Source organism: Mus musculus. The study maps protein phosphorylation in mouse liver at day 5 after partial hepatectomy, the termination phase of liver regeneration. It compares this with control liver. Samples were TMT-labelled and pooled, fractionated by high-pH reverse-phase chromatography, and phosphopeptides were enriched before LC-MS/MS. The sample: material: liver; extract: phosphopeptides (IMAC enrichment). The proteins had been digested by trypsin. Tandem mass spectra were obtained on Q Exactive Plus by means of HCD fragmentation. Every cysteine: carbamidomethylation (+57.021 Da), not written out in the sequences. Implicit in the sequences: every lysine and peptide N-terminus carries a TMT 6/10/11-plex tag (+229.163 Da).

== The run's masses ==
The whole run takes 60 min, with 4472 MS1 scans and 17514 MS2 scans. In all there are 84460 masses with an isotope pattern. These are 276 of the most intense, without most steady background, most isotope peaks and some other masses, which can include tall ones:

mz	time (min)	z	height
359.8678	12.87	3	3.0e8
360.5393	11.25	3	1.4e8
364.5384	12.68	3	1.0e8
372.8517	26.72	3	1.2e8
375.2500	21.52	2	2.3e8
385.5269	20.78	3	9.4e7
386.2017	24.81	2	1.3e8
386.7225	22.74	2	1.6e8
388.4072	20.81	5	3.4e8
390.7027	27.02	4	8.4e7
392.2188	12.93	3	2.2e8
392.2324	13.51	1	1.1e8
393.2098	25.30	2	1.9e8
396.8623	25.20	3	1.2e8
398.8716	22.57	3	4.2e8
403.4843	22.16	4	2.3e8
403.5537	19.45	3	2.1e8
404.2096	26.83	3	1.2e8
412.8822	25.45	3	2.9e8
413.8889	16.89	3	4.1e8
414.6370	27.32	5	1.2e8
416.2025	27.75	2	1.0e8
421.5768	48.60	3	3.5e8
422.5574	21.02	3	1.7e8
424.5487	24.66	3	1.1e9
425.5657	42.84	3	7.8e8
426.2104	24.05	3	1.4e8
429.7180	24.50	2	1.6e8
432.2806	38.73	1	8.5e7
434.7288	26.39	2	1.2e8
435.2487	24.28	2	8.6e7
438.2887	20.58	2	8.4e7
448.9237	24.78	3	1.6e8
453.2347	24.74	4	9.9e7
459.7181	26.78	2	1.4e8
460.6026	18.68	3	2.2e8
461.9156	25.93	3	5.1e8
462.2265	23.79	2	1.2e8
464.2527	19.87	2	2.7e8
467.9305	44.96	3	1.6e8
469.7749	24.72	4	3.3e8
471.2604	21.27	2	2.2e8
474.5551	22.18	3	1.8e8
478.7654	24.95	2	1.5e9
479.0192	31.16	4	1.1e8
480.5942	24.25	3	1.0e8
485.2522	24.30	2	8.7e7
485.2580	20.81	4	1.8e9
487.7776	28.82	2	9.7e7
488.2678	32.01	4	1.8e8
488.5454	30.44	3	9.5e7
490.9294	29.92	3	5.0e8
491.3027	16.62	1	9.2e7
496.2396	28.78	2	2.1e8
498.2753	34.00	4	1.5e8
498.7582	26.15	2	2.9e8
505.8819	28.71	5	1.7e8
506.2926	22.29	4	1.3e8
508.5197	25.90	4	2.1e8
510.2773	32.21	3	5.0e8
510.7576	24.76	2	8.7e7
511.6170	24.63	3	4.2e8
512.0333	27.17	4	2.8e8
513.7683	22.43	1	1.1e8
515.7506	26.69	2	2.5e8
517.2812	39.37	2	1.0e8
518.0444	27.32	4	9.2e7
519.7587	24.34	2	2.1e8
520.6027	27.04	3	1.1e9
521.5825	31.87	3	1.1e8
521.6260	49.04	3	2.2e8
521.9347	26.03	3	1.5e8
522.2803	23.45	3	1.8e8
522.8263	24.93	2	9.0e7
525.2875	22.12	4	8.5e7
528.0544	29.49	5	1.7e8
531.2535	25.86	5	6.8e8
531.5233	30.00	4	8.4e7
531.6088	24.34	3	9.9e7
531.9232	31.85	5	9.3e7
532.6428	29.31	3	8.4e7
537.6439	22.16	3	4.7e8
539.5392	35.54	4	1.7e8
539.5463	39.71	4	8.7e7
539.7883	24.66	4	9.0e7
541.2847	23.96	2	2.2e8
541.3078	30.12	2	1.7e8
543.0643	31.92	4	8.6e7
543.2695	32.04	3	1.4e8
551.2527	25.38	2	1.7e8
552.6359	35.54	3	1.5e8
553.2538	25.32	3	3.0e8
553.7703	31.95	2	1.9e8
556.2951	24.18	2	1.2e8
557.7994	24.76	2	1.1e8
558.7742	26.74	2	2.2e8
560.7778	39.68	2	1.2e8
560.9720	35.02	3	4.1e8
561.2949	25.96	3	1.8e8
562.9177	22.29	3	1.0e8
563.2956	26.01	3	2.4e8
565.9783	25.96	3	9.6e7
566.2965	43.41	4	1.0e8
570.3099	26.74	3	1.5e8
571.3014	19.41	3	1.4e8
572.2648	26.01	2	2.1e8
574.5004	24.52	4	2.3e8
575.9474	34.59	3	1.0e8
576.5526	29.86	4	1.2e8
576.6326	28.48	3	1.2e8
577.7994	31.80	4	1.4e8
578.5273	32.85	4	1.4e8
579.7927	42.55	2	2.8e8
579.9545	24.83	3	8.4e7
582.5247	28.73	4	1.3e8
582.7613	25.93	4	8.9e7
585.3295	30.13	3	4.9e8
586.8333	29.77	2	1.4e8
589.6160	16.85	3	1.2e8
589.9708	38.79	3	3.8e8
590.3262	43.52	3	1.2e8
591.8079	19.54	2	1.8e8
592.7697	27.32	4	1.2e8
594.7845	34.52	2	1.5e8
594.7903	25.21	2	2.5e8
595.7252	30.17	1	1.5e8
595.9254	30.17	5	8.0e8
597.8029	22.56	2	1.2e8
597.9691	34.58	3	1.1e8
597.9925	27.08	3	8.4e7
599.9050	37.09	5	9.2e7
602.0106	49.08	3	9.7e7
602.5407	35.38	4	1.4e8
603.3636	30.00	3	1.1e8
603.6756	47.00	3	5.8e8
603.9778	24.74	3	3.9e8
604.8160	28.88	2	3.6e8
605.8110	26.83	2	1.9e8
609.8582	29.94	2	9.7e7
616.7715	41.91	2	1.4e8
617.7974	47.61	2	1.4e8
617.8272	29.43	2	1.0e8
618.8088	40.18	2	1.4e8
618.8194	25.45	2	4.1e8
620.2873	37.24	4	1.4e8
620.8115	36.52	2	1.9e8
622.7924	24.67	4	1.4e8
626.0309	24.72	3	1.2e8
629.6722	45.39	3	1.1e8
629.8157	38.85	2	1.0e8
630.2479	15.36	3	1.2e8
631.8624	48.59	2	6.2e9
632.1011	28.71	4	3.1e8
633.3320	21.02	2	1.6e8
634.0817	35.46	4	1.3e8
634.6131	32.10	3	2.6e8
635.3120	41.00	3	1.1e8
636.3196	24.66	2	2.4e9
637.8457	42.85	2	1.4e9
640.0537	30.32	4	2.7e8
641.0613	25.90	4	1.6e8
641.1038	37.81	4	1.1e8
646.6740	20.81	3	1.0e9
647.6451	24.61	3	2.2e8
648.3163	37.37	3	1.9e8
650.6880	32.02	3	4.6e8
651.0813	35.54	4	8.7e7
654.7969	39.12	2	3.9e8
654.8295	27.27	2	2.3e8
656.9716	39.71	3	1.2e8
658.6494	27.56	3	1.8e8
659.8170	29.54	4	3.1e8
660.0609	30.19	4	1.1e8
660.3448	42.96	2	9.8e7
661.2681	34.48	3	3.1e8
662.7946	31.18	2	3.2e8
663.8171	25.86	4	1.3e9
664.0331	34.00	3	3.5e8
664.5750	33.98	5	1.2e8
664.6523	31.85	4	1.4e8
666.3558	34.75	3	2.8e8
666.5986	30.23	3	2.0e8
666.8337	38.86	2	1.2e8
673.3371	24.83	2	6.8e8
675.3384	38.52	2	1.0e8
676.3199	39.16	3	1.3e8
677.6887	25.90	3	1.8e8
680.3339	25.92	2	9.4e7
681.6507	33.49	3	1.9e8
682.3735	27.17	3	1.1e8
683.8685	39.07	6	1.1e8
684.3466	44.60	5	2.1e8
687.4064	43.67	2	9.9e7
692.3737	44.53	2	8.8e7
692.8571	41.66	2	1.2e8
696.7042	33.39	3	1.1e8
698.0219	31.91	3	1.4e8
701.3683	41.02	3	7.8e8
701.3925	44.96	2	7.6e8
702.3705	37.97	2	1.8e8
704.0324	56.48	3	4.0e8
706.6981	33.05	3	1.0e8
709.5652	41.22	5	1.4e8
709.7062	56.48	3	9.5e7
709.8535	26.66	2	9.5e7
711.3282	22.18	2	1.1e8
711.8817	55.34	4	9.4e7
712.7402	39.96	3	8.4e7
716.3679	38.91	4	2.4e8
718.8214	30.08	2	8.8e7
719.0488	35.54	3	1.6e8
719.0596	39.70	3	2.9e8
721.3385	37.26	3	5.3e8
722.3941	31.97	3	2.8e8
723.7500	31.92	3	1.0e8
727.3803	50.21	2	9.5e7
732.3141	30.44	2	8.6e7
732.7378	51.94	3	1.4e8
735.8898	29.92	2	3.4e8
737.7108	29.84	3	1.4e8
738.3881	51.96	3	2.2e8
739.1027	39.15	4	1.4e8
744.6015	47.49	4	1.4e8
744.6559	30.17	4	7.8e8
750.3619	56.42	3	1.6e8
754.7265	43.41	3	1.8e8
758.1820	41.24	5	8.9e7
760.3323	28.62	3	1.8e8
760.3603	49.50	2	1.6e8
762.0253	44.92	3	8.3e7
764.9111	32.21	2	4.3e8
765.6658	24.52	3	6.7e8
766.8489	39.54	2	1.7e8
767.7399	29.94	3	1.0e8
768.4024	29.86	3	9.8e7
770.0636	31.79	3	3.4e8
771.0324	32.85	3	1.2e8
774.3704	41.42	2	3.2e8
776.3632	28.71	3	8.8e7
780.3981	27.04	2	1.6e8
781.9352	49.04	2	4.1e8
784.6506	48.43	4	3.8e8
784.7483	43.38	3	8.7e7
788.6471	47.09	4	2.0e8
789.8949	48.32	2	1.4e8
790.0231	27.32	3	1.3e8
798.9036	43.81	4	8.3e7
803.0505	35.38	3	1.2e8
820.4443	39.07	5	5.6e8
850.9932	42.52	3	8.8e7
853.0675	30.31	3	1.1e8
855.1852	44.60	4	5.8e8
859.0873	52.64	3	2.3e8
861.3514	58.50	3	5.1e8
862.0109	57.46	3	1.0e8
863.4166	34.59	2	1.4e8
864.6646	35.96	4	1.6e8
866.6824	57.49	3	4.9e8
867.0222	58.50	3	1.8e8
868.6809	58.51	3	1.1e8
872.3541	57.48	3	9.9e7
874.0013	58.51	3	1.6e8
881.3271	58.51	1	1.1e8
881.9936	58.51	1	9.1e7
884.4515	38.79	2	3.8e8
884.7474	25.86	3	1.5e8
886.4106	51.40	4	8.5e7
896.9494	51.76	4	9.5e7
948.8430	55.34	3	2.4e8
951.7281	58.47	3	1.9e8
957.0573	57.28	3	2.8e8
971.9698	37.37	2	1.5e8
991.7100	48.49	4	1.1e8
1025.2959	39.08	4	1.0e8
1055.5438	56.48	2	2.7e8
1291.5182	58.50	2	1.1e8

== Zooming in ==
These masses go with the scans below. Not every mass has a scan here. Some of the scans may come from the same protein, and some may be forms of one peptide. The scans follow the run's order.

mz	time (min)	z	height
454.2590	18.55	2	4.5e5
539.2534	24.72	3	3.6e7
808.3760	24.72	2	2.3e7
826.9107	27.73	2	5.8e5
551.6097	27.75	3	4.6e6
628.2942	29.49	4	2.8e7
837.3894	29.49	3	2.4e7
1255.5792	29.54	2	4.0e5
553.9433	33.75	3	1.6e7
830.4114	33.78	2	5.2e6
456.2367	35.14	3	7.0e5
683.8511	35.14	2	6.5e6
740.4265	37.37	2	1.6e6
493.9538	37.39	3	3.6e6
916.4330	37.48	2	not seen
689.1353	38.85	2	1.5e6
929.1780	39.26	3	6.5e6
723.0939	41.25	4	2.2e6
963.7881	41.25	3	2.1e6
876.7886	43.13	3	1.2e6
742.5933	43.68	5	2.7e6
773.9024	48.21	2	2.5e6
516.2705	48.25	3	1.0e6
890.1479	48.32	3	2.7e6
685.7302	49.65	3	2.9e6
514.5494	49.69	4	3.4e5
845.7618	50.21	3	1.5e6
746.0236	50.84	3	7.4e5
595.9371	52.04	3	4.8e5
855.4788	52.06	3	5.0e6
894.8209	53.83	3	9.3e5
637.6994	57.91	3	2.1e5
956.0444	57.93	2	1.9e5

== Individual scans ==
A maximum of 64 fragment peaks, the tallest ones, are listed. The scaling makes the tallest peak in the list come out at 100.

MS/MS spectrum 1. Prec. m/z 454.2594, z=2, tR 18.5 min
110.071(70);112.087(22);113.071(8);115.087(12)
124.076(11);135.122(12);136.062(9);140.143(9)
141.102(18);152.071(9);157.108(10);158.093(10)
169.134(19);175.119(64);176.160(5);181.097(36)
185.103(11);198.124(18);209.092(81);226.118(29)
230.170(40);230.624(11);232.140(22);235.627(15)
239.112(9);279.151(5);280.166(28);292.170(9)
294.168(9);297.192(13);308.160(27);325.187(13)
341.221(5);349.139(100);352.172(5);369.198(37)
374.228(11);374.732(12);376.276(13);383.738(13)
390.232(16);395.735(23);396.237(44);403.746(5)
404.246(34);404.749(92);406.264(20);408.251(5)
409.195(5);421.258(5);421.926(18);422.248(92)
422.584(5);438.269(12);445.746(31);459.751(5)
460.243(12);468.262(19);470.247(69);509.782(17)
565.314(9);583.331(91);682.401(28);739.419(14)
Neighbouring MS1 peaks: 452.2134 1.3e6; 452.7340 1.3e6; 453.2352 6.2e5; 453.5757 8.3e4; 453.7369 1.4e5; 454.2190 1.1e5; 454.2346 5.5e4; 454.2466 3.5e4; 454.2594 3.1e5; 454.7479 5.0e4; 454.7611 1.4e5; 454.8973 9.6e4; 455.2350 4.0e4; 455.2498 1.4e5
First choice: no peptide assigned

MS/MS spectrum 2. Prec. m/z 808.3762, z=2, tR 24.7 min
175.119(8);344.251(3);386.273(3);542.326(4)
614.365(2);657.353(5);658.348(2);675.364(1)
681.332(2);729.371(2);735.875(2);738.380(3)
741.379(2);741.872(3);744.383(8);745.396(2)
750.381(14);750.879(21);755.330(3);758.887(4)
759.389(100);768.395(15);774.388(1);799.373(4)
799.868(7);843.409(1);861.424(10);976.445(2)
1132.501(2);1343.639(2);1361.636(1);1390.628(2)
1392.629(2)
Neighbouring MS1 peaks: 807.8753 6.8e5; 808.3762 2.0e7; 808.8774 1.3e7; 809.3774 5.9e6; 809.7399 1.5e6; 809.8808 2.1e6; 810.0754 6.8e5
First choice: RSS[Phospho]DSCPATAVR
Est. probability: 0.50
Other candidates: RS[Phospho]SDSCPATAVR (prob. 0.45)
Protein: Rho GTPase-activating protein 29 (Arhgap29, Q8CGF1)
Annotation (top candidate): {"175.119": "y1", "614.365": "y6", "774.388": "y7", "861.424": "y8", "976.445": "y9", "386.273": "b1", "755.330": "b4", "843.409": "y8-H2O", "1132.501": "y11-H3PO4", "542.326": "b3-H3PO4", "657.353": "b4-H3PO4", "744.383": "b5-H3PO4", "1343.639": "b11-H3PO4", "759.389": "prec-H3PO4^2", "799.373": "prec-H2O^2", "799.868": "prec-NH3^2"}

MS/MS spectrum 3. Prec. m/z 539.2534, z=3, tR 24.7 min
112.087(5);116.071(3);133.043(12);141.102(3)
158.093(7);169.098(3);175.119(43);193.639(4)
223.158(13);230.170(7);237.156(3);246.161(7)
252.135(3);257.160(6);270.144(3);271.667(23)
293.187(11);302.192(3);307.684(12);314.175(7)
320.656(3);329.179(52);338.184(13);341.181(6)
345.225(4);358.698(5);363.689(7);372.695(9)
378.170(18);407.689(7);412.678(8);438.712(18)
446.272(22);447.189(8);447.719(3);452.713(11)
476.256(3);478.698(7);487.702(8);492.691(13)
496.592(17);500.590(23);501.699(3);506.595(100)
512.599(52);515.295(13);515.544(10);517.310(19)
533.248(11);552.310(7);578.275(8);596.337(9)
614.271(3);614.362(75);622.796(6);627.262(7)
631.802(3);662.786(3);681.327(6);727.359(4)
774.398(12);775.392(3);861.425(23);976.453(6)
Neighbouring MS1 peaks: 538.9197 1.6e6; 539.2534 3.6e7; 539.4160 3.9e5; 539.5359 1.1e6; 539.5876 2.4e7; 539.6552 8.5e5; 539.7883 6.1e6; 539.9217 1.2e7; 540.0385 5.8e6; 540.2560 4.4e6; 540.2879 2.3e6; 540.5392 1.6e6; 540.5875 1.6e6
First choice: RSS[Phospho]DSCPATAVR
Est. probability: 0.90
Other candidates: RS[Phospho]SDSCPATAVR (prob. 0.10)
Protein: Rho GTPase-activating protein 29 (Arhgap29, Q8CGF1)
Annotation (top candidate): {"175.119": "y1", "345.225": "y3", "446.272": "y4", "517.310": "y5", "614.362": "y6", "307.684": "y6^2", "774.398": "y7", "861.425": "y8", "976.453": "y9", "193.639": "b1^2", "237.156": "b2^2", "320.656": "b3^2", "378.170": "b4^2", "501.699": "b6^2", "158.093": "y1-NH3", "257.160": "y2-NH3", "271.667": "b3-H3PO4^2", "329.179": "b4-H3PO4^2", "372.695": "b5-H3PO4^2", "412.678": "b5-H2O^2", "452.713": "b6-H3PO4^2", "492.691": "b6-H2O^2", "627.262": "b9-H2O^2", "622.796": "b10-H3PO4^2", "662.786": "b10-H2O^2", "506.595": "prec-H3PO4^3", "533.248": "prec-H2O^3", "141.102": "internal PA-CO", "169.098": "internal PA", "252.135": "internal PAT-H2O", "270.144": "internal PAT", "341.181": "internal PATA", "112.087": "imm. R-NH3", "133.043": "imm. C(cam)", "230.170": "whole tag"}

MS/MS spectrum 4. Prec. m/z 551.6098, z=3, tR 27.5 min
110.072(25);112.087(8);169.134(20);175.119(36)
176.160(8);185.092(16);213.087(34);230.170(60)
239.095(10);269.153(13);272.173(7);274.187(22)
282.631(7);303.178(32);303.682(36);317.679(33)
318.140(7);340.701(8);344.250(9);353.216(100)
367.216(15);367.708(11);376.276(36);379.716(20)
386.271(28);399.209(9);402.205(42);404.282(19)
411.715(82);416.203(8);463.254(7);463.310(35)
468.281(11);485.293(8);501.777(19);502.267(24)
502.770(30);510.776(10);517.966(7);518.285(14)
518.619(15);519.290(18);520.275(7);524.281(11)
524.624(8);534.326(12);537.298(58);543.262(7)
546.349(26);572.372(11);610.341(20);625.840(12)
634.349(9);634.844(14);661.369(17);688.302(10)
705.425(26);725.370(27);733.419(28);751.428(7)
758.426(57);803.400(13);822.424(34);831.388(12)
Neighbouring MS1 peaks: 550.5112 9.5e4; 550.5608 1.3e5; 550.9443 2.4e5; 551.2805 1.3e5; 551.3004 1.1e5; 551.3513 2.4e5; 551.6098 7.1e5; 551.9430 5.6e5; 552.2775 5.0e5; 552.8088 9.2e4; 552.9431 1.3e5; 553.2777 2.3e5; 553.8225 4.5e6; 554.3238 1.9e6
First choice: THS[Phospho]PVPDM[Oxidation]SK
Est. probability: 0.95
Protein: Zinc finger CCHC domain-containing protein 8 (Zcchc8, Q9CYA6)
Annotation: {"376.276": "y1", "463.310": "y2", "610.341": "y3", "725.370": "y4", "822.424": "y5", "411.715": "y5^2", "468.281": "b2", "318.140": "b3^2", "831.388": "b5", "416.203": "b5^2", "661.369": "y4-CH4SO", "758.426": "y5-CH4SO", "379.716": "y5-CH4SO^2", "537.298": "b3-H3PO4", "269.153": "b3-H3PO4^2", "634.349": "b4-H3PO4", "317.679": "b4-H3PO4^2", "733.419": "b5-H3PO4", "367.216": "b5-H3PO4^2", "803.400": "a5", "110.072": "imm. H", "230.170": "whole tag"}

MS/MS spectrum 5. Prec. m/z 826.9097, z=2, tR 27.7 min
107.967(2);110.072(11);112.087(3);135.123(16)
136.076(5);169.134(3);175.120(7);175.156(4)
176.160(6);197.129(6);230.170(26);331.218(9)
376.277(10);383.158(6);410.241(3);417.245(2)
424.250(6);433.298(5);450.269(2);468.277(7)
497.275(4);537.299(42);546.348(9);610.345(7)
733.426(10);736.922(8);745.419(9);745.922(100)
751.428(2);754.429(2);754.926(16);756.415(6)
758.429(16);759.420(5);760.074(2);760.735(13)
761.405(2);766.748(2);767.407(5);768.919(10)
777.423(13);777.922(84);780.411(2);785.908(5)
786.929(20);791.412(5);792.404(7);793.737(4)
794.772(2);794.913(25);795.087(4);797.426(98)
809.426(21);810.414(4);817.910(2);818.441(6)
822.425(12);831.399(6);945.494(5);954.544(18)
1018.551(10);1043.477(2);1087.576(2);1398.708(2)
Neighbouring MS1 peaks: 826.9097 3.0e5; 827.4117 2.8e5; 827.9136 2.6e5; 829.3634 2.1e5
The same neutral mass as scan 4, in a different charge state and at about the same time. Recurring here: scan 4's b2, b5, y1, y3 and y5.
First choice: THS[Phospho]PVPDM[Oxidation]SK
Est. probability: 0.99
Protein: Zinc finger CCHC domain-containing protein 8 (Zcchc8, Q9CYA6)
Annotation: {"376.277": "y1", "610.345": "y3", "822.425": "y5", "1018.551": "y7", "331.218": "b1", "468.277": "b2", "831.399": "b5", "1043.477": "b7", "546.348": "y3-CH4SO", "758.429": "y5-CH4SO", "954.544": "y7-CH4SO", "1087.576": "y8-H3PO4", "450.269": "b2-H2O", "537.299": "b3-H3PO4", "733.426": "b5-H3PO4", "945.494": "b7-H3PO4", "777.922": "prec-H3PO4^2", "794.913": "prec-CH4SO^2", "817.910": "prec-H2O^2", "110.072": "imm. H", "230.170": "whole tag"}

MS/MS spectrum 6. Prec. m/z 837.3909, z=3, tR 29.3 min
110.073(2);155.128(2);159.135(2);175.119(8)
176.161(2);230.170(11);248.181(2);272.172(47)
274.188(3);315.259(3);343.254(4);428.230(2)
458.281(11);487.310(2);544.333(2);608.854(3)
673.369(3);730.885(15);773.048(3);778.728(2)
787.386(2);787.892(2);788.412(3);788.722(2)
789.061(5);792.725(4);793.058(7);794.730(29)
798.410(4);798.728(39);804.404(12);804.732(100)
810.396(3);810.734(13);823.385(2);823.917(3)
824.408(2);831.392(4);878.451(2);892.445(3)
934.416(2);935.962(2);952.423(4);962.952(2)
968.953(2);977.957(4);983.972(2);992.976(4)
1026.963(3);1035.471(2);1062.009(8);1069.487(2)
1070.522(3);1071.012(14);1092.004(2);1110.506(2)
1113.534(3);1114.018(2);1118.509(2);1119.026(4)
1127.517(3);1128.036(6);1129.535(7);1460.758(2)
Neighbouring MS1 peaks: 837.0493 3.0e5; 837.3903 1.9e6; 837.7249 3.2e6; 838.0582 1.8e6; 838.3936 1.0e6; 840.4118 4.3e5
First choice: IDASKNEEDEGHSNSS[Phospho]PR
Est. probability: 0.95
Protein: Heterogeneous nuclear ribonucleoprotein D0 (Hnrnpd, Q60668)
Annotation: {"175.119": "y1", "272.172": "y2", "343.254": "b1", "458.281": "b2", "487.310": "b5^2", "544.333": "b6^2", "608.854": "b7^2", "673.369": "b8^2", "1460.758": "b9", "730.885": "b9^2", "823.917": "b11^2", "892.445": "b12^2", "935.962": "b13^2", "992.976": "b14^2", "823.385": "y8-H3PO4", "952.423": "y9-H3PO4", "977.957": "y16-H3PO4^2", "1035.471": "y17-H3PO4^2", "983.972": "b14-H2O^2", "1071.012": "b16-H3PO4^2", "315.259": "a1", "804.732": "prec-H3PO4^3", "831.392": "prec-H2O^3", "110.073": "imm. H", "230.170": "whole tag"}

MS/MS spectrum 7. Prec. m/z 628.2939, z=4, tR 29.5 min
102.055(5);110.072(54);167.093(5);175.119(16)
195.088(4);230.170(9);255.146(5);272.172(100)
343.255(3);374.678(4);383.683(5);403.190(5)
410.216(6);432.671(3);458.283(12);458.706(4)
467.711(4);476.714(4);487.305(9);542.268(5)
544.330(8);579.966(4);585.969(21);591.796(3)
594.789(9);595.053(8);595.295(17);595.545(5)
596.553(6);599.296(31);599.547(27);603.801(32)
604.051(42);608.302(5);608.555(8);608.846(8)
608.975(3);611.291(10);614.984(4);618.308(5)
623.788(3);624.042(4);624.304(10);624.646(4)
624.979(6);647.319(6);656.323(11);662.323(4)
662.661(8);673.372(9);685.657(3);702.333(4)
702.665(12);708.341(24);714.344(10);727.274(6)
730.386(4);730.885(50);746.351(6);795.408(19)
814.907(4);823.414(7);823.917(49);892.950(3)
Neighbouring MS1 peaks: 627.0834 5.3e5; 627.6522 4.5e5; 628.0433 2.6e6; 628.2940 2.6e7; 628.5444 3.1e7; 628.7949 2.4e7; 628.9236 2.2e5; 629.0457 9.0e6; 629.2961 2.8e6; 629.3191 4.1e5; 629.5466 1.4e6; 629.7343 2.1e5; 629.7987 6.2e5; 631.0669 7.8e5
Same neutral mass as scan 6, at another charge and at about the same time. Shared peaks include that scan's b5^2, b6^2, b7^2, b8^2, b9^2, b11^2, y1 and y2.
First choice: IDASKNEEDEGHSNSS[Phospho]PR
Est. probability: 0.90
Other candidates: IDASKNEEDEGHSNS[Phospho]SPR (prob. 0.05)
Protein: Heterogeneous nuclear ribonucleoprotein D0 (Hnrnpd, Q60668)
Annotation (top candidate): {"175.119": "y1", "272.172": "y2", "727.274": "y6", "432.671": "y7^2", "343.255": "b1", "458.283": "b2", "487.305": "b5^2", "544.330": "b6^2", "608.846": "b7^2", "673.372": "b8^2", "730.885": "b9^2", "795.408": "b10^2", "823.917": "b11^2", "595.295": "b12^3", "624.304": "b13^3", "662.323": "b14^3", "255.146": "y2-NH3", "542.268": "y5-H3PO4", "383.683": "y7-H3PO4^2", "476.714": "y9-H3PO4^2", "814.907": "b11-H2O^2", "603.801": "prec-H3PO4^4", "623.788": "prec-H2O^4", "624.042": "prec-NH3^4", "167.093": "internal GH-CO", "195.088": "internal GH", "102.055": "imm. E", "110.072": "imm. H", "230.170": "whole tag", "604.051": "prec-H3PO4^4+i", "662.661": "b14^3+i"}

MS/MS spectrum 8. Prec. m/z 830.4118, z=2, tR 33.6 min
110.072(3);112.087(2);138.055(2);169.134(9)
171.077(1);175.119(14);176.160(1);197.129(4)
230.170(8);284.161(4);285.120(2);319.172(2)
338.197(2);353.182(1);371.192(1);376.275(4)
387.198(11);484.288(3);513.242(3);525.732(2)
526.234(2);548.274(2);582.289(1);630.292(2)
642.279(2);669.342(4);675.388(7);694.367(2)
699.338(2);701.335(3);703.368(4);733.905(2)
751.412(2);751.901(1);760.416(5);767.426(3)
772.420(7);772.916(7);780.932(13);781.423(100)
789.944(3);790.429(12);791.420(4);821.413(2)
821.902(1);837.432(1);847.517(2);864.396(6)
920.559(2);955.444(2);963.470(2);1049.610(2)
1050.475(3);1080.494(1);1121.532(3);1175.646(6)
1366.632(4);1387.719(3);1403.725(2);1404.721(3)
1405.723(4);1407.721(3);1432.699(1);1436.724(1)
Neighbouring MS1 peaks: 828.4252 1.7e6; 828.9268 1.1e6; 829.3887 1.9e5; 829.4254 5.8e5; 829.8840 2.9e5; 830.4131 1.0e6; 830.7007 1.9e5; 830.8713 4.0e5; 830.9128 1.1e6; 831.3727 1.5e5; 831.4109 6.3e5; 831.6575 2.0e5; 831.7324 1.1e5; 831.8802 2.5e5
First choice: GFKEEGS[Phospho]PDR
Est. probability: 0.90
Protein: Golgin A3 (Golga3, E9QP99)
Annotation: {"175.119": "y1", "387.198": "y3", "920.559": "b4", "1049.610": "b5", "513.242": "y5-H3PO4", "642.279": "y6-H3PO4", "1175.646": "b7-H3PO4", "1387.719": "b9-H3PO4", "694.367": "b9-H3PO4^2", "781.423": "prec-H3PO4^2", "821.413": "prec-H2O^2", "821.902": "prec-NH3^2", "112.087": "imm. R-NH3", "230.170": "whole tag"}

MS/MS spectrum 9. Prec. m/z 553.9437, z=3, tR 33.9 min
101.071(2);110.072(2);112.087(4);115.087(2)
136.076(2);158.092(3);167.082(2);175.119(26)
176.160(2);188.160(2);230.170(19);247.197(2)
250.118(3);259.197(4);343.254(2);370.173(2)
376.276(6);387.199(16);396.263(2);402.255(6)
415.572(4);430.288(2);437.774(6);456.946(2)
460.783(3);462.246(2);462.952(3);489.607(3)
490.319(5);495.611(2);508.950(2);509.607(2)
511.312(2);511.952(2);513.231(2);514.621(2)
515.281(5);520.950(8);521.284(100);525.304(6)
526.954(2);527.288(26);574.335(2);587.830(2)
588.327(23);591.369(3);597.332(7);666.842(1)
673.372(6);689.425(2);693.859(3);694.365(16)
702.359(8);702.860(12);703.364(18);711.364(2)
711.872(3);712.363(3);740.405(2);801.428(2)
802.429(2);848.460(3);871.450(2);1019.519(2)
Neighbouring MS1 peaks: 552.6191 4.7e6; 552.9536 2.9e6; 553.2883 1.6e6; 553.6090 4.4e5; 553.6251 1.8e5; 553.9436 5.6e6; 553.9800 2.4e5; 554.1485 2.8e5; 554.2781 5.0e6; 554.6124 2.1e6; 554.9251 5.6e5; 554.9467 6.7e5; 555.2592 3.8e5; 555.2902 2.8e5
First choice: GFKEEGS[Phospho]PDR
Est. probability: 0.95
Protein: Golgin A3 (Golga3, E9QP99)
Annotation: {"175.119": "y1", "387.199": "y3", "396.263": "b3^2", "460.783": "b4^2", "525.304": "b5^2", "158.092": "y1-NH3", "370.173": "y3-NH3", "588.327": "b7-H3PO4^2", "694.365": "b9-H3PO4^2", "259.197": "a1", "521.284": "prec-H3PO4^3", "673.372": "internal KEEG", "112.087": "imm. R-NH3", "230.170": "whole tag"}

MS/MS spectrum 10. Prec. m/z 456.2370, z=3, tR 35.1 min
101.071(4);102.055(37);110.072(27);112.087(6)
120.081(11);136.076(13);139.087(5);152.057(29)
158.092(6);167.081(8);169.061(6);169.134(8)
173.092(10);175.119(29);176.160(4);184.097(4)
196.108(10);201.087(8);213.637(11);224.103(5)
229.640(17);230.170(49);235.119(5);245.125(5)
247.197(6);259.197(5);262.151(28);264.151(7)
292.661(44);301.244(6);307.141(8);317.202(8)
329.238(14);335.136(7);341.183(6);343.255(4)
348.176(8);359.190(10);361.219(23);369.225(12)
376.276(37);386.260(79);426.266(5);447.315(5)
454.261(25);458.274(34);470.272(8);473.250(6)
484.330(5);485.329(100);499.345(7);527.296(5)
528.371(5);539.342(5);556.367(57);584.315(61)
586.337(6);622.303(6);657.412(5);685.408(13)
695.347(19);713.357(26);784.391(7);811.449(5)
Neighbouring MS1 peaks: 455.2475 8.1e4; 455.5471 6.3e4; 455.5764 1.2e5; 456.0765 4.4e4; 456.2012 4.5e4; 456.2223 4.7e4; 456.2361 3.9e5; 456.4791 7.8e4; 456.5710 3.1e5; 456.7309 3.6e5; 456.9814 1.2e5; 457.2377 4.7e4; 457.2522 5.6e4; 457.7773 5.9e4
First choice: VGVAEGS[Phospho]PVSR
Est. probability: 0.99
Protein: Protein unc-13 homolog D (Unc13d, B2RUP2)
Annotation: {"175.119": "y1", "262.151": "y2", "361.219": "y3", "458.274": "y4", "229.640": "y4^2", "329.238": "b1", "386.260": "b2", "485.329": "b3", "556.367": "b4", "685.408": "b5", "158.092": "y1-NH3", "245.125": "y2-NH3", "527.296": "y5-H3PO4", "264.151": "y5-H3PO4^2", "584.315": "y6-H3PO4", "292.661": "y6-H3PO4^2", "713.357": "y7-H3PO4", "784.391": "y8-H3PO4", "811.449": "b7-H3PO4", "301.244": "a1", "528.371": "a4", "657.412": "a5", "173.092": "internal AE-CO", "201.087": "internal AE", "102.055": "imm. E", "112.087": "imm. R-NH3", "230.170": "whole tag"}

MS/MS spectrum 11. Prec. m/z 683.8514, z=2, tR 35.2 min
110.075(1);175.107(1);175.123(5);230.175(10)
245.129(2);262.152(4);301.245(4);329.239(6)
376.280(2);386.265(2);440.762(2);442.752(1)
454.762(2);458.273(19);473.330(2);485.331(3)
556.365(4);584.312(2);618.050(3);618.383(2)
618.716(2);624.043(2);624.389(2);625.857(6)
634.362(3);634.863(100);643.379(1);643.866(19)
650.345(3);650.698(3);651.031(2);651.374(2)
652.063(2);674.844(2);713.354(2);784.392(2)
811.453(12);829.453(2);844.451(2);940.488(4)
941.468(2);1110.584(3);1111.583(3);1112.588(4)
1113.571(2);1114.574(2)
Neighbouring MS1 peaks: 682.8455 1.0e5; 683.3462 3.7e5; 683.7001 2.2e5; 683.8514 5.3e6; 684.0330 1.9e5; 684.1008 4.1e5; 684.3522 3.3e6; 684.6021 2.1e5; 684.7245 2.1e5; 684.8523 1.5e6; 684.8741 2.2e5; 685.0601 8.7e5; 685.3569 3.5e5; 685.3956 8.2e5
The same neutral mass as scan 10, in a different charge state and at about the same time. Shared peaks include scan 10's b1, b2, b3, b4, y2 and y4.
First choice: VGVAEGS[Phospho]PVSR
Est. probability: 0.99
Protein: Protein unc-13 homolog D (Unc13d, B2RUP2)
Annotation: {"262.152": "y2", "458.273": "y4", "329.239": "b1", "386.265": "b2", "485.331": "b3", "556.365": "b4", "245.129": "y2-NH3", "584.312": "y6-H3PO4", "713.354": "y7-H3PO4", "784.392": "y8-H3PO4", "940.488": "y10-H3PO4", "811.453": "b7-H3PO4", "301.245": "a1", "634.863": "prec-H3PO4^2", "674.844": "prec-H2O^2"}

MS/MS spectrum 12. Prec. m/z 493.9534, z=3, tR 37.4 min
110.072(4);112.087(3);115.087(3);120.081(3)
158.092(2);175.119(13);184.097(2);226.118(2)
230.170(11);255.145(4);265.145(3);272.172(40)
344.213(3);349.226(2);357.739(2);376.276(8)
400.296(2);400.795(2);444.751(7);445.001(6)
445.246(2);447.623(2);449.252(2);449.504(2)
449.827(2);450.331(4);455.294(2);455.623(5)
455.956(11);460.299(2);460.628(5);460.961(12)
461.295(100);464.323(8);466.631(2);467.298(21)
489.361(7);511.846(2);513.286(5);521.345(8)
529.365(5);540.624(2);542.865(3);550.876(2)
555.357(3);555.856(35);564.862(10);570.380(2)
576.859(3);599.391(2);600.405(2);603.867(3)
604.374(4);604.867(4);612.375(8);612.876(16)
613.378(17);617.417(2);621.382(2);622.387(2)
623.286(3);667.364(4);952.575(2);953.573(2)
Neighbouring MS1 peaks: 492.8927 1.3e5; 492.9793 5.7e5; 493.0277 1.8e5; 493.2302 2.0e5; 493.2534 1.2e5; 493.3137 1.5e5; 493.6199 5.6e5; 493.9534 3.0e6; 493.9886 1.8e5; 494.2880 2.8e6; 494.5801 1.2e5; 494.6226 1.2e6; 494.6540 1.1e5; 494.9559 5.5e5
First choice: NLLKNS[Phospho]PR
Est. probability: 0.99
Protein: Zinc finger CCHC domain-containing protein 8 (Zcchc8, Q9CYA6)
Annotation: {"175.119": "y1", "272.172": "y2", "344.213": "b1", "570.380": "b3", "464.323": "b4^2", "521.345": "b5^2", "158.092": "y1-NH3", "255.145": "y2-NH3", "555.856": "b6-H3PO4^2", "461.295": "prec-H3PO4^3", "112.087": "imm. R-NH3", "230.170": "whole tag"}

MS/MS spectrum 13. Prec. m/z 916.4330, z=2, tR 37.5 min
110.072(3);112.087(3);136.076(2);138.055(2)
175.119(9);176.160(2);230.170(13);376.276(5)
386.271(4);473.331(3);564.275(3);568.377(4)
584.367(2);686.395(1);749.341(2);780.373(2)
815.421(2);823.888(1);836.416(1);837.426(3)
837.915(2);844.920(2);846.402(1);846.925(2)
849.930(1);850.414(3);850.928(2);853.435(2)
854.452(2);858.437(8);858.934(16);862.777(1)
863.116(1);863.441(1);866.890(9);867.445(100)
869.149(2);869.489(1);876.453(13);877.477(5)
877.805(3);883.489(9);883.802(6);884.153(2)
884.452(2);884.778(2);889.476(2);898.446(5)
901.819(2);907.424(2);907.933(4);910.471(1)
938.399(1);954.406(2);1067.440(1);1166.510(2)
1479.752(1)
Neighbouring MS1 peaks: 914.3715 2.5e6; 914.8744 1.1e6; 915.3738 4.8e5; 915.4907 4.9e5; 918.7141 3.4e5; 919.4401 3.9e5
First choice: RLS[Phospho]VENMESSSQR
Est. probability: 0.99
Protein: E3 ubiquitin-protein ligase RLIM (Rlim, Q9WTV7)
Annotation: {"175.119": "y1", "564.275": "y5", "938.399": "y8", "1067.440": "y9", "1166.510": "y10", "386.271": "b1", "568.377": "b3-H3PO4", "876.453": "b5-H2O", "867.445": "prec-H3PO4^2", "907.424": "prec-H2O^2", "112.087": "imm. R-NH3", "230.170": "whole tag", "907.933": "prec-H2O^2+i"}

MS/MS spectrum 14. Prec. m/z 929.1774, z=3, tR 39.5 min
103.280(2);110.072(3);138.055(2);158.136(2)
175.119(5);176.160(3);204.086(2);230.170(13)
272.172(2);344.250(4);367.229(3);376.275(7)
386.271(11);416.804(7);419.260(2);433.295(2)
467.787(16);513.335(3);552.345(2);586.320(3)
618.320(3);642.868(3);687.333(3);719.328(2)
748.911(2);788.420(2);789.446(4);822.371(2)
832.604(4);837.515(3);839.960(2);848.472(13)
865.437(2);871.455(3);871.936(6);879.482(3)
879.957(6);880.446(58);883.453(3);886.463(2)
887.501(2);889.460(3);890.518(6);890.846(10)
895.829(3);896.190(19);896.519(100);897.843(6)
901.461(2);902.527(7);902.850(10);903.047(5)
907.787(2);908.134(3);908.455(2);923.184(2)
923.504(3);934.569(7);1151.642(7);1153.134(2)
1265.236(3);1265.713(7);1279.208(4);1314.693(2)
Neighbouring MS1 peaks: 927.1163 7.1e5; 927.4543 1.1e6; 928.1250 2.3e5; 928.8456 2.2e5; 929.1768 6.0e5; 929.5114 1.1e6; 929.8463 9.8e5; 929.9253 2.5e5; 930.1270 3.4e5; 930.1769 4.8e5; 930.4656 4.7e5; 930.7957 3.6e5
First choice: RPS[Phospho]ESDKEEELDKVK
Est. probability: 0.60
Other candidates: RPSES[Phospho]DKEEELDKVK (prob. 0.30)
Protein: A-kinase anchor protein 12 (Akap12, Q9WTQ5)
Annotation (top candidate): {"376.275": "y1", "832.604": "y3", "416.804": "y3^2", "903.047": "y9^2", "386.271": "b1", "1151.642": "y14-H3PO4^2", "552.345": "b3-H3PO4", "883.453": "b6-H3PO4", "896.519": "prec-H3PO4^3", "923.504": "prec-NH3^3", "230.170": "whole tag"}

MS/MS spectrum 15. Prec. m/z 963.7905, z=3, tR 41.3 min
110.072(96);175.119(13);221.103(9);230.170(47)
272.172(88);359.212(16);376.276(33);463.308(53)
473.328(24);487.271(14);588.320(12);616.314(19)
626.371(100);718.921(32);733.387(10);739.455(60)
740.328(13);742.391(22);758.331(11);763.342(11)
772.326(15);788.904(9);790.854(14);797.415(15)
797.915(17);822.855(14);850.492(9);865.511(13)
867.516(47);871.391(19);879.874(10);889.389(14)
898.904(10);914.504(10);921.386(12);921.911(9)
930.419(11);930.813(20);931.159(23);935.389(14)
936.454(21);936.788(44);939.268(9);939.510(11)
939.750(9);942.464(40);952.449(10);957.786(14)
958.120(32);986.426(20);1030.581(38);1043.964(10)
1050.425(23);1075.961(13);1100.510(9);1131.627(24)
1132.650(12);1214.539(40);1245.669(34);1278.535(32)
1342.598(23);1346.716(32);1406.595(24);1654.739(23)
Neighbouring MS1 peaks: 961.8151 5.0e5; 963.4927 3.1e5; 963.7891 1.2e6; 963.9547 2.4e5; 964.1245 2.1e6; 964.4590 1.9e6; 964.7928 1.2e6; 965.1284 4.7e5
First choice: EQEM[Oxidation]GDDLDQHTNTYQIYSK
Est. probability: 0.99
Protein: Glycine N-acyltransferase-like protein (Gm4952, Q5FW57)
Annotation: {"376.276": "y1", "463.308": "y2", "626.371": "y3", "739.455": "y4", "867.516": "y5", "1030.581": "y6", "1131.627": "y7", "1245.669": "y8", "1346.716": "y9", "742.391": "y10^2", "359.212": "b1", "487.271": "b2", "616.314": "b3", "763.342": "b4", "1050.425": "b7", "1278.535": "b9", "1406.595": "b10", "772.326": "b11^2", "822.855": "b12^2", "879.874": "b13^2", "1075.961": "b16^2", "850.492": "y5-NH3", "733.387": "y10-H2O^2", "797.415": "y11-H2O^2", "986.426": "b7-CH4SO", "1214.539": "b9-CH4SO", "1342.598": "b10-CH4SO", "921.386": "b14-H2O^2", "588.320": "a3", "942.464": "prec-CH4SO^3", "957.786": "prec-H2O^3", "958.120": "prec-NH3^3", "110.072": "imm. H", "230.170": "whole tag", "797.915": "y11-H2O^2+i"}

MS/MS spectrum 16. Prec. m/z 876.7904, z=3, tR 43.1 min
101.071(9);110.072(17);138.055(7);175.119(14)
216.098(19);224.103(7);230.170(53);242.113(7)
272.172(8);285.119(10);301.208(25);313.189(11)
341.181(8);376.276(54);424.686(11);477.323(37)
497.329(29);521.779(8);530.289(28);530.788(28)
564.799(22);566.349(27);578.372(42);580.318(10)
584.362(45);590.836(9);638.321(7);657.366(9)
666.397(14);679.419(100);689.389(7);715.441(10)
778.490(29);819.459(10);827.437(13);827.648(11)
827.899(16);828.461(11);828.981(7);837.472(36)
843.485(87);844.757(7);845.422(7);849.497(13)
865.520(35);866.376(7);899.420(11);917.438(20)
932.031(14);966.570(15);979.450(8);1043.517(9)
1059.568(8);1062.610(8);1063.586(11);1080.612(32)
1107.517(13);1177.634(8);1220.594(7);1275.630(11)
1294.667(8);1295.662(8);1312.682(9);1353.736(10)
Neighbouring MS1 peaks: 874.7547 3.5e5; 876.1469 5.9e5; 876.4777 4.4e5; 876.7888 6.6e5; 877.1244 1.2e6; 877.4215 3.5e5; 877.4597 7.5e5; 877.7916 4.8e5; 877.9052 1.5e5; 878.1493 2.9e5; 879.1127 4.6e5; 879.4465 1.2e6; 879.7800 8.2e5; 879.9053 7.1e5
First choice: APVSPSS[Phospho]PSGVSSVNTSVTTTK
Est. probability: 0.55
Other candidates: APVSPS[Phospho]SPSGVSSVNTSVTTTK (prob. 0.40)
Protein: Golgin subfamily A member 5 (Golga5, Q9QYE6)
Annotation (top candidate): {"376.276": "y1", "477.323": "y2", "578.372": "y3", "679.419": "y4", "778.490": "y5", "865.520": "y6", "966.570": "y7", "1080.612": "y8", "1353.736": "y11", "301.208": "b1", "497.329": "b3", "584.362": "b4", "1275.630": "b11", "1062.610": "y8-H2O", "1063.586": "y8-NH3", "566.349": "b4-H2O", "837.472": "b7-H3PO4", "917.438": "b7-H2O", "1177.634": "b11-H3PO4", "216.098": "internal NT", "224.103": "internal PSG-H2O", "242.113": "internal PSG", "341.181": "internal PSGV", "230.170": "whole tag"}

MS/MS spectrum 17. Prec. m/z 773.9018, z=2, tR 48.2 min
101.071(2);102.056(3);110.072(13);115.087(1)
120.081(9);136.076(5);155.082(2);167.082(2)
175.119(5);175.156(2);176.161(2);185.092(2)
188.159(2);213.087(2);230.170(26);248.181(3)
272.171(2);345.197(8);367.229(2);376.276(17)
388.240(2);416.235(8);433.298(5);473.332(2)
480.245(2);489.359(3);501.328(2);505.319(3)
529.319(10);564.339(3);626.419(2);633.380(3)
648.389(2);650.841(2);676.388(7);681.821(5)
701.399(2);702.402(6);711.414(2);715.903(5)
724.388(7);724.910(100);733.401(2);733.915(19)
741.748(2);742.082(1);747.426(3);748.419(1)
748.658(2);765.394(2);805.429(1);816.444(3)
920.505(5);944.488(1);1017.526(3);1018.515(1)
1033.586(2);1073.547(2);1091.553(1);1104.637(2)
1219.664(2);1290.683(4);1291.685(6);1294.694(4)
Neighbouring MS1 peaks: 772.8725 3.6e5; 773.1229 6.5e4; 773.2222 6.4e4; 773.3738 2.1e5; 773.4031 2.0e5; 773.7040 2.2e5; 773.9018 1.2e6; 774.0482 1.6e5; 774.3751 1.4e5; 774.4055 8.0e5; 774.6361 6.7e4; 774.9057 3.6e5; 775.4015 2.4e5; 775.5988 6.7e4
First choice: DALFAS[Phospho]QEK
Est. probability: 0.99
Protein: Peroxisomal biogenesis factor 19 (Pex19, Q8VCI5)
Annotation: {"376.276": "y1", "505.319": "y2", "633.380": "y3", "345.197": "b1", "416.235": "b2", "529.319": "b3", "676.388": "b4", "747.426": "b5", "702.402": "y4-H3PO4", "920.505": "y6-H3PO4", "1033.586": "y7-H3PO4", "1104.637": "y8-H3PO4", "816.444": "b6-H3PO4", "1073.547": "b8-H3PO4", "388.240": "a2", "501.328": "a3", "648.389": "a4", "724.910": "prec-H3PO4^2", "765.394": "prec-NH3^2", "101.071": "imm. Q", "102.056": "imm. E", "120.081": "imm. F", "230.170": "whole tag"}

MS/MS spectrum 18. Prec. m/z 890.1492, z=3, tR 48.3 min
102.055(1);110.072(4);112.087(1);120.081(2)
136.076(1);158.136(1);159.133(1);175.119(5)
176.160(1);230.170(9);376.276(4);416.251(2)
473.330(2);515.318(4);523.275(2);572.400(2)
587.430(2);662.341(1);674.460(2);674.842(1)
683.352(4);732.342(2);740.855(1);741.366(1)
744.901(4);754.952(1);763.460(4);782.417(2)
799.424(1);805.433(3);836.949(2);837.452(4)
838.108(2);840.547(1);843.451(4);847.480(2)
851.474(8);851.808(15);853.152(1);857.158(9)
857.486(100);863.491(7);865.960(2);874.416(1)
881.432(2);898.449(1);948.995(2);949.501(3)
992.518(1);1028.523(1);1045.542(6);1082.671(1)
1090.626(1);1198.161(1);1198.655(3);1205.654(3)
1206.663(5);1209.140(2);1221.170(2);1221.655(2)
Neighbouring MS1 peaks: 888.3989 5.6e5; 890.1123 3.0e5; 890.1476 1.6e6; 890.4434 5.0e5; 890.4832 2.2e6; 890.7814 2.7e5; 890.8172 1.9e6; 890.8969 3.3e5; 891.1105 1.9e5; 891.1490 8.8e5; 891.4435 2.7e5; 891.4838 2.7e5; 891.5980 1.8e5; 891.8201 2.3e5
First choice: KSPS[Phospho]LESLSRPPSLGFGNTR
Est. probability: 0.75
Other candidates: KS[Phospho]PSLESLSRPPSLGFGNTR (prob. 0.15)
Protein: Cytospin-B (Specc1, Q5SXY1)
Annotation (top candidate): {"175.119": "y1", "1045.542": "y10", "523.275": "y10^2", "744.901": "y14^2", "865.960": "y16^2", "587.430": "b1", "674.460": "b2", "1028.523": "y10-NH3", "948.995": "y18-H3PO4^2", "992.518": "y19-H3PO4^2", "1082.671": "b6-H3PO4", "763.460": "b10-H3PO4^2", "857.486": "prec-H3PO4^3", "102.055": "imm. E", "112.087": "imm. R-NH3", "120.081": "imm. F", "230.170": "whole tag", "949.501": "y18-H3PO4^2+i"}

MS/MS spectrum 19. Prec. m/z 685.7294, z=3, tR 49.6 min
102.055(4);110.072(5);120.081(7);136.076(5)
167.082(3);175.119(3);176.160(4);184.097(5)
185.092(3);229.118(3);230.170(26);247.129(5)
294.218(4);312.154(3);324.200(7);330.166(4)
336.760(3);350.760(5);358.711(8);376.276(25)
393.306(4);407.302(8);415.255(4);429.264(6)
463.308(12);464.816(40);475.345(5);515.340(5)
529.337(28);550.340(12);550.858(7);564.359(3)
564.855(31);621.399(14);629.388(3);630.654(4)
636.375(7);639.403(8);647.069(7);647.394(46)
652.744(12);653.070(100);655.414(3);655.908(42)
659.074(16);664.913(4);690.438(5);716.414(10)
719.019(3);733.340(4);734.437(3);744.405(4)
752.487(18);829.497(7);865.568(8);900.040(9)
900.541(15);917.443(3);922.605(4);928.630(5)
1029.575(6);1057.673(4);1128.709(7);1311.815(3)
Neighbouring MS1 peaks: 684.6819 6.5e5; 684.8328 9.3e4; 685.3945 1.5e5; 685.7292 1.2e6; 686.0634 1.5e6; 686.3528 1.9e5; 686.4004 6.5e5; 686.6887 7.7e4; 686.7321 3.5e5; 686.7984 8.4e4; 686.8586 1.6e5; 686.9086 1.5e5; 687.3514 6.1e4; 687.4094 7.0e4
First choice: KLLDEALS[Phospho]PSSK
Est. probability: 0.99
Protein: Chromosome alignment-maintaining phosphoprotein 1 (Champ1, Q8K327)
Annotation: {"376.276": "y1", "463.308": "y2", "550.340": "y3", "647.394": "y4", "324.200": "y4^2", "294.218": "b1^2", "350.760": "b2^2", "407.302": "b3^2", "928.630": "b4", "464.816": "b4^2", "1057.673": "b5", "529.337": "b5^2", "1128.709": "b6", "564.855": "b6^2", "621.399": "b7^2", "629.388": "y4-H2O", "716.414": "y5-H3PO4", "358.711": "y5-H3PO4^2", "829.497": "y6-H3PO4", "415.255": "y6-H3PO4^2", "900.541": "y7-H3PO4", "1029.575": "y8-H3PO4", "655.908": "b8-H3PO4^2", "653.070": "prec-H3PO4^3", "167.082": "internal PS-H2O", "185.092": "internal PS", "229.118": "internal LD", "102.055": "imm. E", "230.170": "whole tag"}

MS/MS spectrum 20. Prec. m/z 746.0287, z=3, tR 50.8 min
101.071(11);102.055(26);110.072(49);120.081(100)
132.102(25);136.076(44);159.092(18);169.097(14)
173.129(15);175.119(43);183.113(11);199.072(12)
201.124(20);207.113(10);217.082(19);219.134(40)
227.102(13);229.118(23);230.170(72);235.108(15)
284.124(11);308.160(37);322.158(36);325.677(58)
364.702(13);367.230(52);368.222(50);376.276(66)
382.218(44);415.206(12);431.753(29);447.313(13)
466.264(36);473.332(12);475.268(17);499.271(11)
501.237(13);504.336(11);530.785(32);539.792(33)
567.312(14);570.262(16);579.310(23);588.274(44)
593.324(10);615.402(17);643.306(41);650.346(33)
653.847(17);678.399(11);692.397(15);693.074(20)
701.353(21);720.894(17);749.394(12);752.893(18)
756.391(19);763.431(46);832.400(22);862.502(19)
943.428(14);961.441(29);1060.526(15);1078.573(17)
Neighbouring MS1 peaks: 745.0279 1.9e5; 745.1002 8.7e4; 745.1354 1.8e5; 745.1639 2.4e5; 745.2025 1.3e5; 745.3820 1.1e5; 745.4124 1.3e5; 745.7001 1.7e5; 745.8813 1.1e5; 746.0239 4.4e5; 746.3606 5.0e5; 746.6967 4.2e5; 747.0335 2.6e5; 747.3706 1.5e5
First choice: HPEGIVSEVEMLSS[Phospho]QER
Est. probability: 0.75
Other candidates: HPEGIVSEVEMLS[Phospho]SQER (prob. 0.15)
Protein: A-kinase anchor protein 12 (Akap12, Q9WTQ5)
Annotation (top candidate): {"175.119": "y1", "367.230": "b1", "593.324": "b3", "650.346": "b4", "325.677": "b4^2", "763.431": "b5", "382.218": "b5^2", "862.502": "b6", "431.753": "b6^2", "475.268": "b7^2", "1078.573": "b8", "539.792": "b8^2", "653.847": "b10^2", "501.237": "y4-H3PO4", "588.274": "y5-H3PO4", "701.353": "y6-H3PO4", "832.400": "y7-H3PO4", "961.441": "y8-H3PO4", "466.264": "b7-H2O^2", "530.785": "b8-H2O^2", "173.129": "internal LS-CO", "183.113": "internal LS-H2O", "199.072": "internal SE-H2O", "201.124": "internal LS", "217.082": "internal SE", "227.102": "internal PE", "229.118": "internal EV", "284.124": "internal PEG", "101.071": "imm. Q", "102.055": "imm. E", "110.072": "imm. H", "230.170": "whole tag"}

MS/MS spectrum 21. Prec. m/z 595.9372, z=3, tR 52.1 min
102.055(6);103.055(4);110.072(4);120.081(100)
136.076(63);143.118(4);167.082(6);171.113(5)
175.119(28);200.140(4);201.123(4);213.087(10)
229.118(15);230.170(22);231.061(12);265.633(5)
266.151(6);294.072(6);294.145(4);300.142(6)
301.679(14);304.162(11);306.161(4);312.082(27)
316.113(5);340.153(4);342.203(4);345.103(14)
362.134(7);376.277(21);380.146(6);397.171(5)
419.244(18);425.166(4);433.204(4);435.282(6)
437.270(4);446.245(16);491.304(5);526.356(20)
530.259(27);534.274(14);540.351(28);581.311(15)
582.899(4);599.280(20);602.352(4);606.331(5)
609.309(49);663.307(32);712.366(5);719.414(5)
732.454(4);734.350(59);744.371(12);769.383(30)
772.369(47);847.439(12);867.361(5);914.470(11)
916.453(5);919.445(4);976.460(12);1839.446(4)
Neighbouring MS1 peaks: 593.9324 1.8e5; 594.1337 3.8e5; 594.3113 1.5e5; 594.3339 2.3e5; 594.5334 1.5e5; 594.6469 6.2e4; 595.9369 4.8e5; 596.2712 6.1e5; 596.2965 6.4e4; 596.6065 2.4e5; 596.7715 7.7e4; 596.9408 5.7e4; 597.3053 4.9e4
First choice: ESYYFGLS[Phospho]PEER
Est. probability: 0.99
Protein: OTU domain-containing protein 4 (Otud4, B2RRE7)
Annotation: {"175.119": "y1", "304.162": "y2", "433.204": "y3", "530.259": "y4", "265.633": "y4^2", "867.361": "y7", "446.245": "b2", "609.309": "b3", "772.369": "b4", "919.445": "b5", "976.460": "b6", "599.280": "y5-H3PO4", "300.142": "y5-H3PO4^2", "712.366": "y6-H3PO4", "769.383": "y7-H3PO4", "916.453": "y8-H3PO4", "581.311": "a3", "143.118": "internal GL-CO", "171.113": "internal GL", "102.055": "imm. E", "120.081": "imm. F", "136.076": "imm. Y", "230.170": "whole tag"}

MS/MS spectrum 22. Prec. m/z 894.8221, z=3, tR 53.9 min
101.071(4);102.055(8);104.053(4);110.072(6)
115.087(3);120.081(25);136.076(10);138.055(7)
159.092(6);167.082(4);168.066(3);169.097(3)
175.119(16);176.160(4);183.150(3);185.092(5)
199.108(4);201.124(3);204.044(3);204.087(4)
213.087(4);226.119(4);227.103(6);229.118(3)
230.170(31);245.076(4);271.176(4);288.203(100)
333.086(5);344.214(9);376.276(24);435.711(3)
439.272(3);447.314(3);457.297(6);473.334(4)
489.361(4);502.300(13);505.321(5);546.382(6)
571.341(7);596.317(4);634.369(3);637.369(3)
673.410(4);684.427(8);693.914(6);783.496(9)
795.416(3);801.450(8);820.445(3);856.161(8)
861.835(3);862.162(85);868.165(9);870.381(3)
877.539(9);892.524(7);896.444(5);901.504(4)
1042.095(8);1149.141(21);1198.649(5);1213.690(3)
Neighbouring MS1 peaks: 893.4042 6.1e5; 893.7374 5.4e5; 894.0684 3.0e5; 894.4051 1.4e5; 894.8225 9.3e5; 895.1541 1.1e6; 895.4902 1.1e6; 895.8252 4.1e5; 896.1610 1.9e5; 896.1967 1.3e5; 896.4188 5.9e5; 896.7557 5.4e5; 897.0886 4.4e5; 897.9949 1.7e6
First choice: NLNLVSSTAS[Phospho]IKDLADVDLR
Est. probability: 0.30
Other candidates: NLNLVS[Phospho]STASIKDLADVDLR (prob. 0.30); NLNLVSS[Phospho]TASIKDLADVDLR (prob. 0.25); NLNLVSST[Phospho]ASIKDLADVDLR (prob. 0.10)
Protein: Rho GTPase-activating protein 35 (Arhgap35, Q91YM2)
Annotation (top candidate): {"175.119": "y1", "288.203": "y2", "502.300": "y4", "801.450": "y7", "637.369": "y9^2", "693.914": "y10^2", "344.214": "b1", "457.297": "b2", "571.341": "b3", "684.427": "b4", "783.496": "b5", "271.176": "y2-NH3", "901.504": "y15-H3PO4^2", "892.524": "b13-H3PO4^2", "1042.095": "b16-H3PO4^2", "1149.141": "b18-H3PO4^2", "862.162": "prec-H3PO4^3", "201.124": "internal DL-CO", "229.118": "internal DL", "230.170": "whole tag"}

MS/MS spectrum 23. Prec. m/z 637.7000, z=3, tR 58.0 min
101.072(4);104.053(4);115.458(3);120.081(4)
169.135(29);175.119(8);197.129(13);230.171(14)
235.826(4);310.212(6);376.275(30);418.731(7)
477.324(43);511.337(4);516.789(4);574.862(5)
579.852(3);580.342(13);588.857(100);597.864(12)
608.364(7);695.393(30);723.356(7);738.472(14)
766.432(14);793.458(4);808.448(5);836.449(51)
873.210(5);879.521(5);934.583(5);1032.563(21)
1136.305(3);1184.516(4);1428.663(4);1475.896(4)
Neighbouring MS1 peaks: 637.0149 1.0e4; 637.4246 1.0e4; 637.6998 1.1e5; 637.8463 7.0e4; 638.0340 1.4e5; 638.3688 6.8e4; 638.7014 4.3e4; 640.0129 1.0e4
First choice: IS[Phospho]VGGLPVLASMTK
Est. probability: 0.99
Protein: Soluble calcium-activated nucleotidase 1 (Cant1, Q8VCF1)
Annotation: {"376.275": "y1", "477.324": "y2", "608.364": "y3", "695.393": "y4", "766.432": "y5", "879.521": "y6", "723.356": "b5", "836.449": "b6", "1032.563": "b8", "511.337": "b3-H3PO4", "738.472": "b6-H3PO4", "934.583": "b8-H3PO4", "808.448": "a6", "169.135": "internal PV-CO", "197.129": "internal PV", "310.212": "internal LPV", "104.053": "imm. M", "230.171": "whole tag"}

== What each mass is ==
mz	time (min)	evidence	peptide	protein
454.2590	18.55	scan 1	unknown	-
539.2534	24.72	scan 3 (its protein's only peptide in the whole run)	RSS[Phospho]DSCPATAVR (site uncertain)	Arhgap29 (rests on one peptide)
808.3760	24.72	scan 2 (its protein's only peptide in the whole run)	RSS[Phospho]DSCPATAVR (site uncertain)	Arhgap29 (rests on one peptide)
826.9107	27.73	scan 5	THS[Phospho]PVPDM[Oxidation]SK	Zcchc8
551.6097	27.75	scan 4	THS[Phospho]PVPDM[Oxidation]SK	Zcchc8
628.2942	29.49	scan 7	IDASKNEEDEGHSNSS[Phospho]PR (site uncertain)	Hnrnpd
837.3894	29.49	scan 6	IDASKNEEDEGHSNSS[Phospho]PR	Hnrnpd
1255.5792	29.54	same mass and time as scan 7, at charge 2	IDASKNEEDEGHSNSS[Phospho]PR (site uncertain)	Hnrnpd
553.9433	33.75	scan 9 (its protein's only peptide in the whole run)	GFKEEGS[Phospho]PDR	Golga3 (rests on one peptide)
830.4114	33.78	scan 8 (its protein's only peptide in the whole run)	GFKEEGS[Phospho]PDR	Golga3 (rests on one peptide)
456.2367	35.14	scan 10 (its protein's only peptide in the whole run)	VGVAEGS[Phospho]PVSR	Unc13d (rests on one peptide)
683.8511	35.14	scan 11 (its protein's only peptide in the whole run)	VGVAEGS[Phospho]PVSR	Unc13d (rests on one peptide)
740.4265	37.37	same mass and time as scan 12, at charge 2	NLLKNS[Phospho]PR	Zcchc8
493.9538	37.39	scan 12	NLLKNS[Phospho]PR	Zcchc8
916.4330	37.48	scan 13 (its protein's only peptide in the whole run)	RLS[Phospho]VENMESSSQR	Rlim (rests on one peptide)
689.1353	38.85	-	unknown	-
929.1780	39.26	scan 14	RPS[Phospho]ESDKEEELDKVK (site uncertain)	Akap12
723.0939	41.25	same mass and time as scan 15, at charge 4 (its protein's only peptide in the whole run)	EQEM[Oxidation]GDDLDQHTNTYQIYSK	Gm4952 (rests on one peptide)
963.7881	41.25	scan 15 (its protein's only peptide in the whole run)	EQEM[Oxidation]GDDLDQHTNTYQIYSK	Gm4952 (rests on one peptide)
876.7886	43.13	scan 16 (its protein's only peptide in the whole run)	APVSPSS[Phospho]PSGVSSVNTSVTTTK (site uncertain)	Golga5 (rests on one peptide)
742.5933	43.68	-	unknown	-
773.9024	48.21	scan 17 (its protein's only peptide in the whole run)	DALFAS[Phospho]QEK	Pex19 (rests on one peptide)
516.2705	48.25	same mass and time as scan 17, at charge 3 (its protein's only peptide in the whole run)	DALFAS[Phospho]QEK	Pex19 (rests on one peptide)
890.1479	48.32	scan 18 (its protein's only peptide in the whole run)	KSPS[Phospho]LESLSRPPSLGFGNTR (site uncertain)	Specc1 (rests on one peptide)
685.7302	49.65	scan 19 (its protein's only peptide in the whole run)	KLLDEALS[Phospho]PSSK	Champ1 (rests on one peptide)
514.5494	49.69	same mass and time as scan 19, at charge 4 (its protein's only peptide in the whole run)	KLLDEALS[Phospho]PSSK	Champ1 (rests on one peptide)
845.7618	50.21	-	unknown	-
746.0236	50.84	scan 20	HPEGIVSEVEMLSS[Phospho]QER (site uncertain)	Akap12
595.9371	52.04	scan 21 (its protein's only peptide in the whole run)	ESYYFGLS[Phospho]PEER	Otud4 (rests on one peptide)
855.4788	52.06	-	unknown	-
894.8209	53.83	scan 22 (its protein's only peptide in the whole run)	NLNLVSSTAS[Phospho]IKDLADVDLR (site uncertain)	Arhgap35 (rests on one peptide)
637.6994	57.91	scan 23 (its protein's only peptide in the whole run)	IS[Phospho]VGGLPVLASMTK	Cant1 (rests on one peptide)
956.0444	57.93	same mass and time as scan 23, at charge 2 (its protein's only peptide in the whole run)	IS[Phospho]VGGLPVLASMTK	Cant1 (rests on one peptide)

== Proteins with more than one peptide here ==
- Scans 4, 5 and 12: 2 peptides of Zinc finger CCHC domain-containing protein 8 (Zcchc8, Q9CYA6). These scans cover residues 658-667 and 692-699 of its 709 residues.
- Scans 14 and 20: 2 peptides of A-kinase anchor protein 12 (Akap12, Q9WTQ5). These scans cover residues 476-492 and 611-625 of its 1684 residues.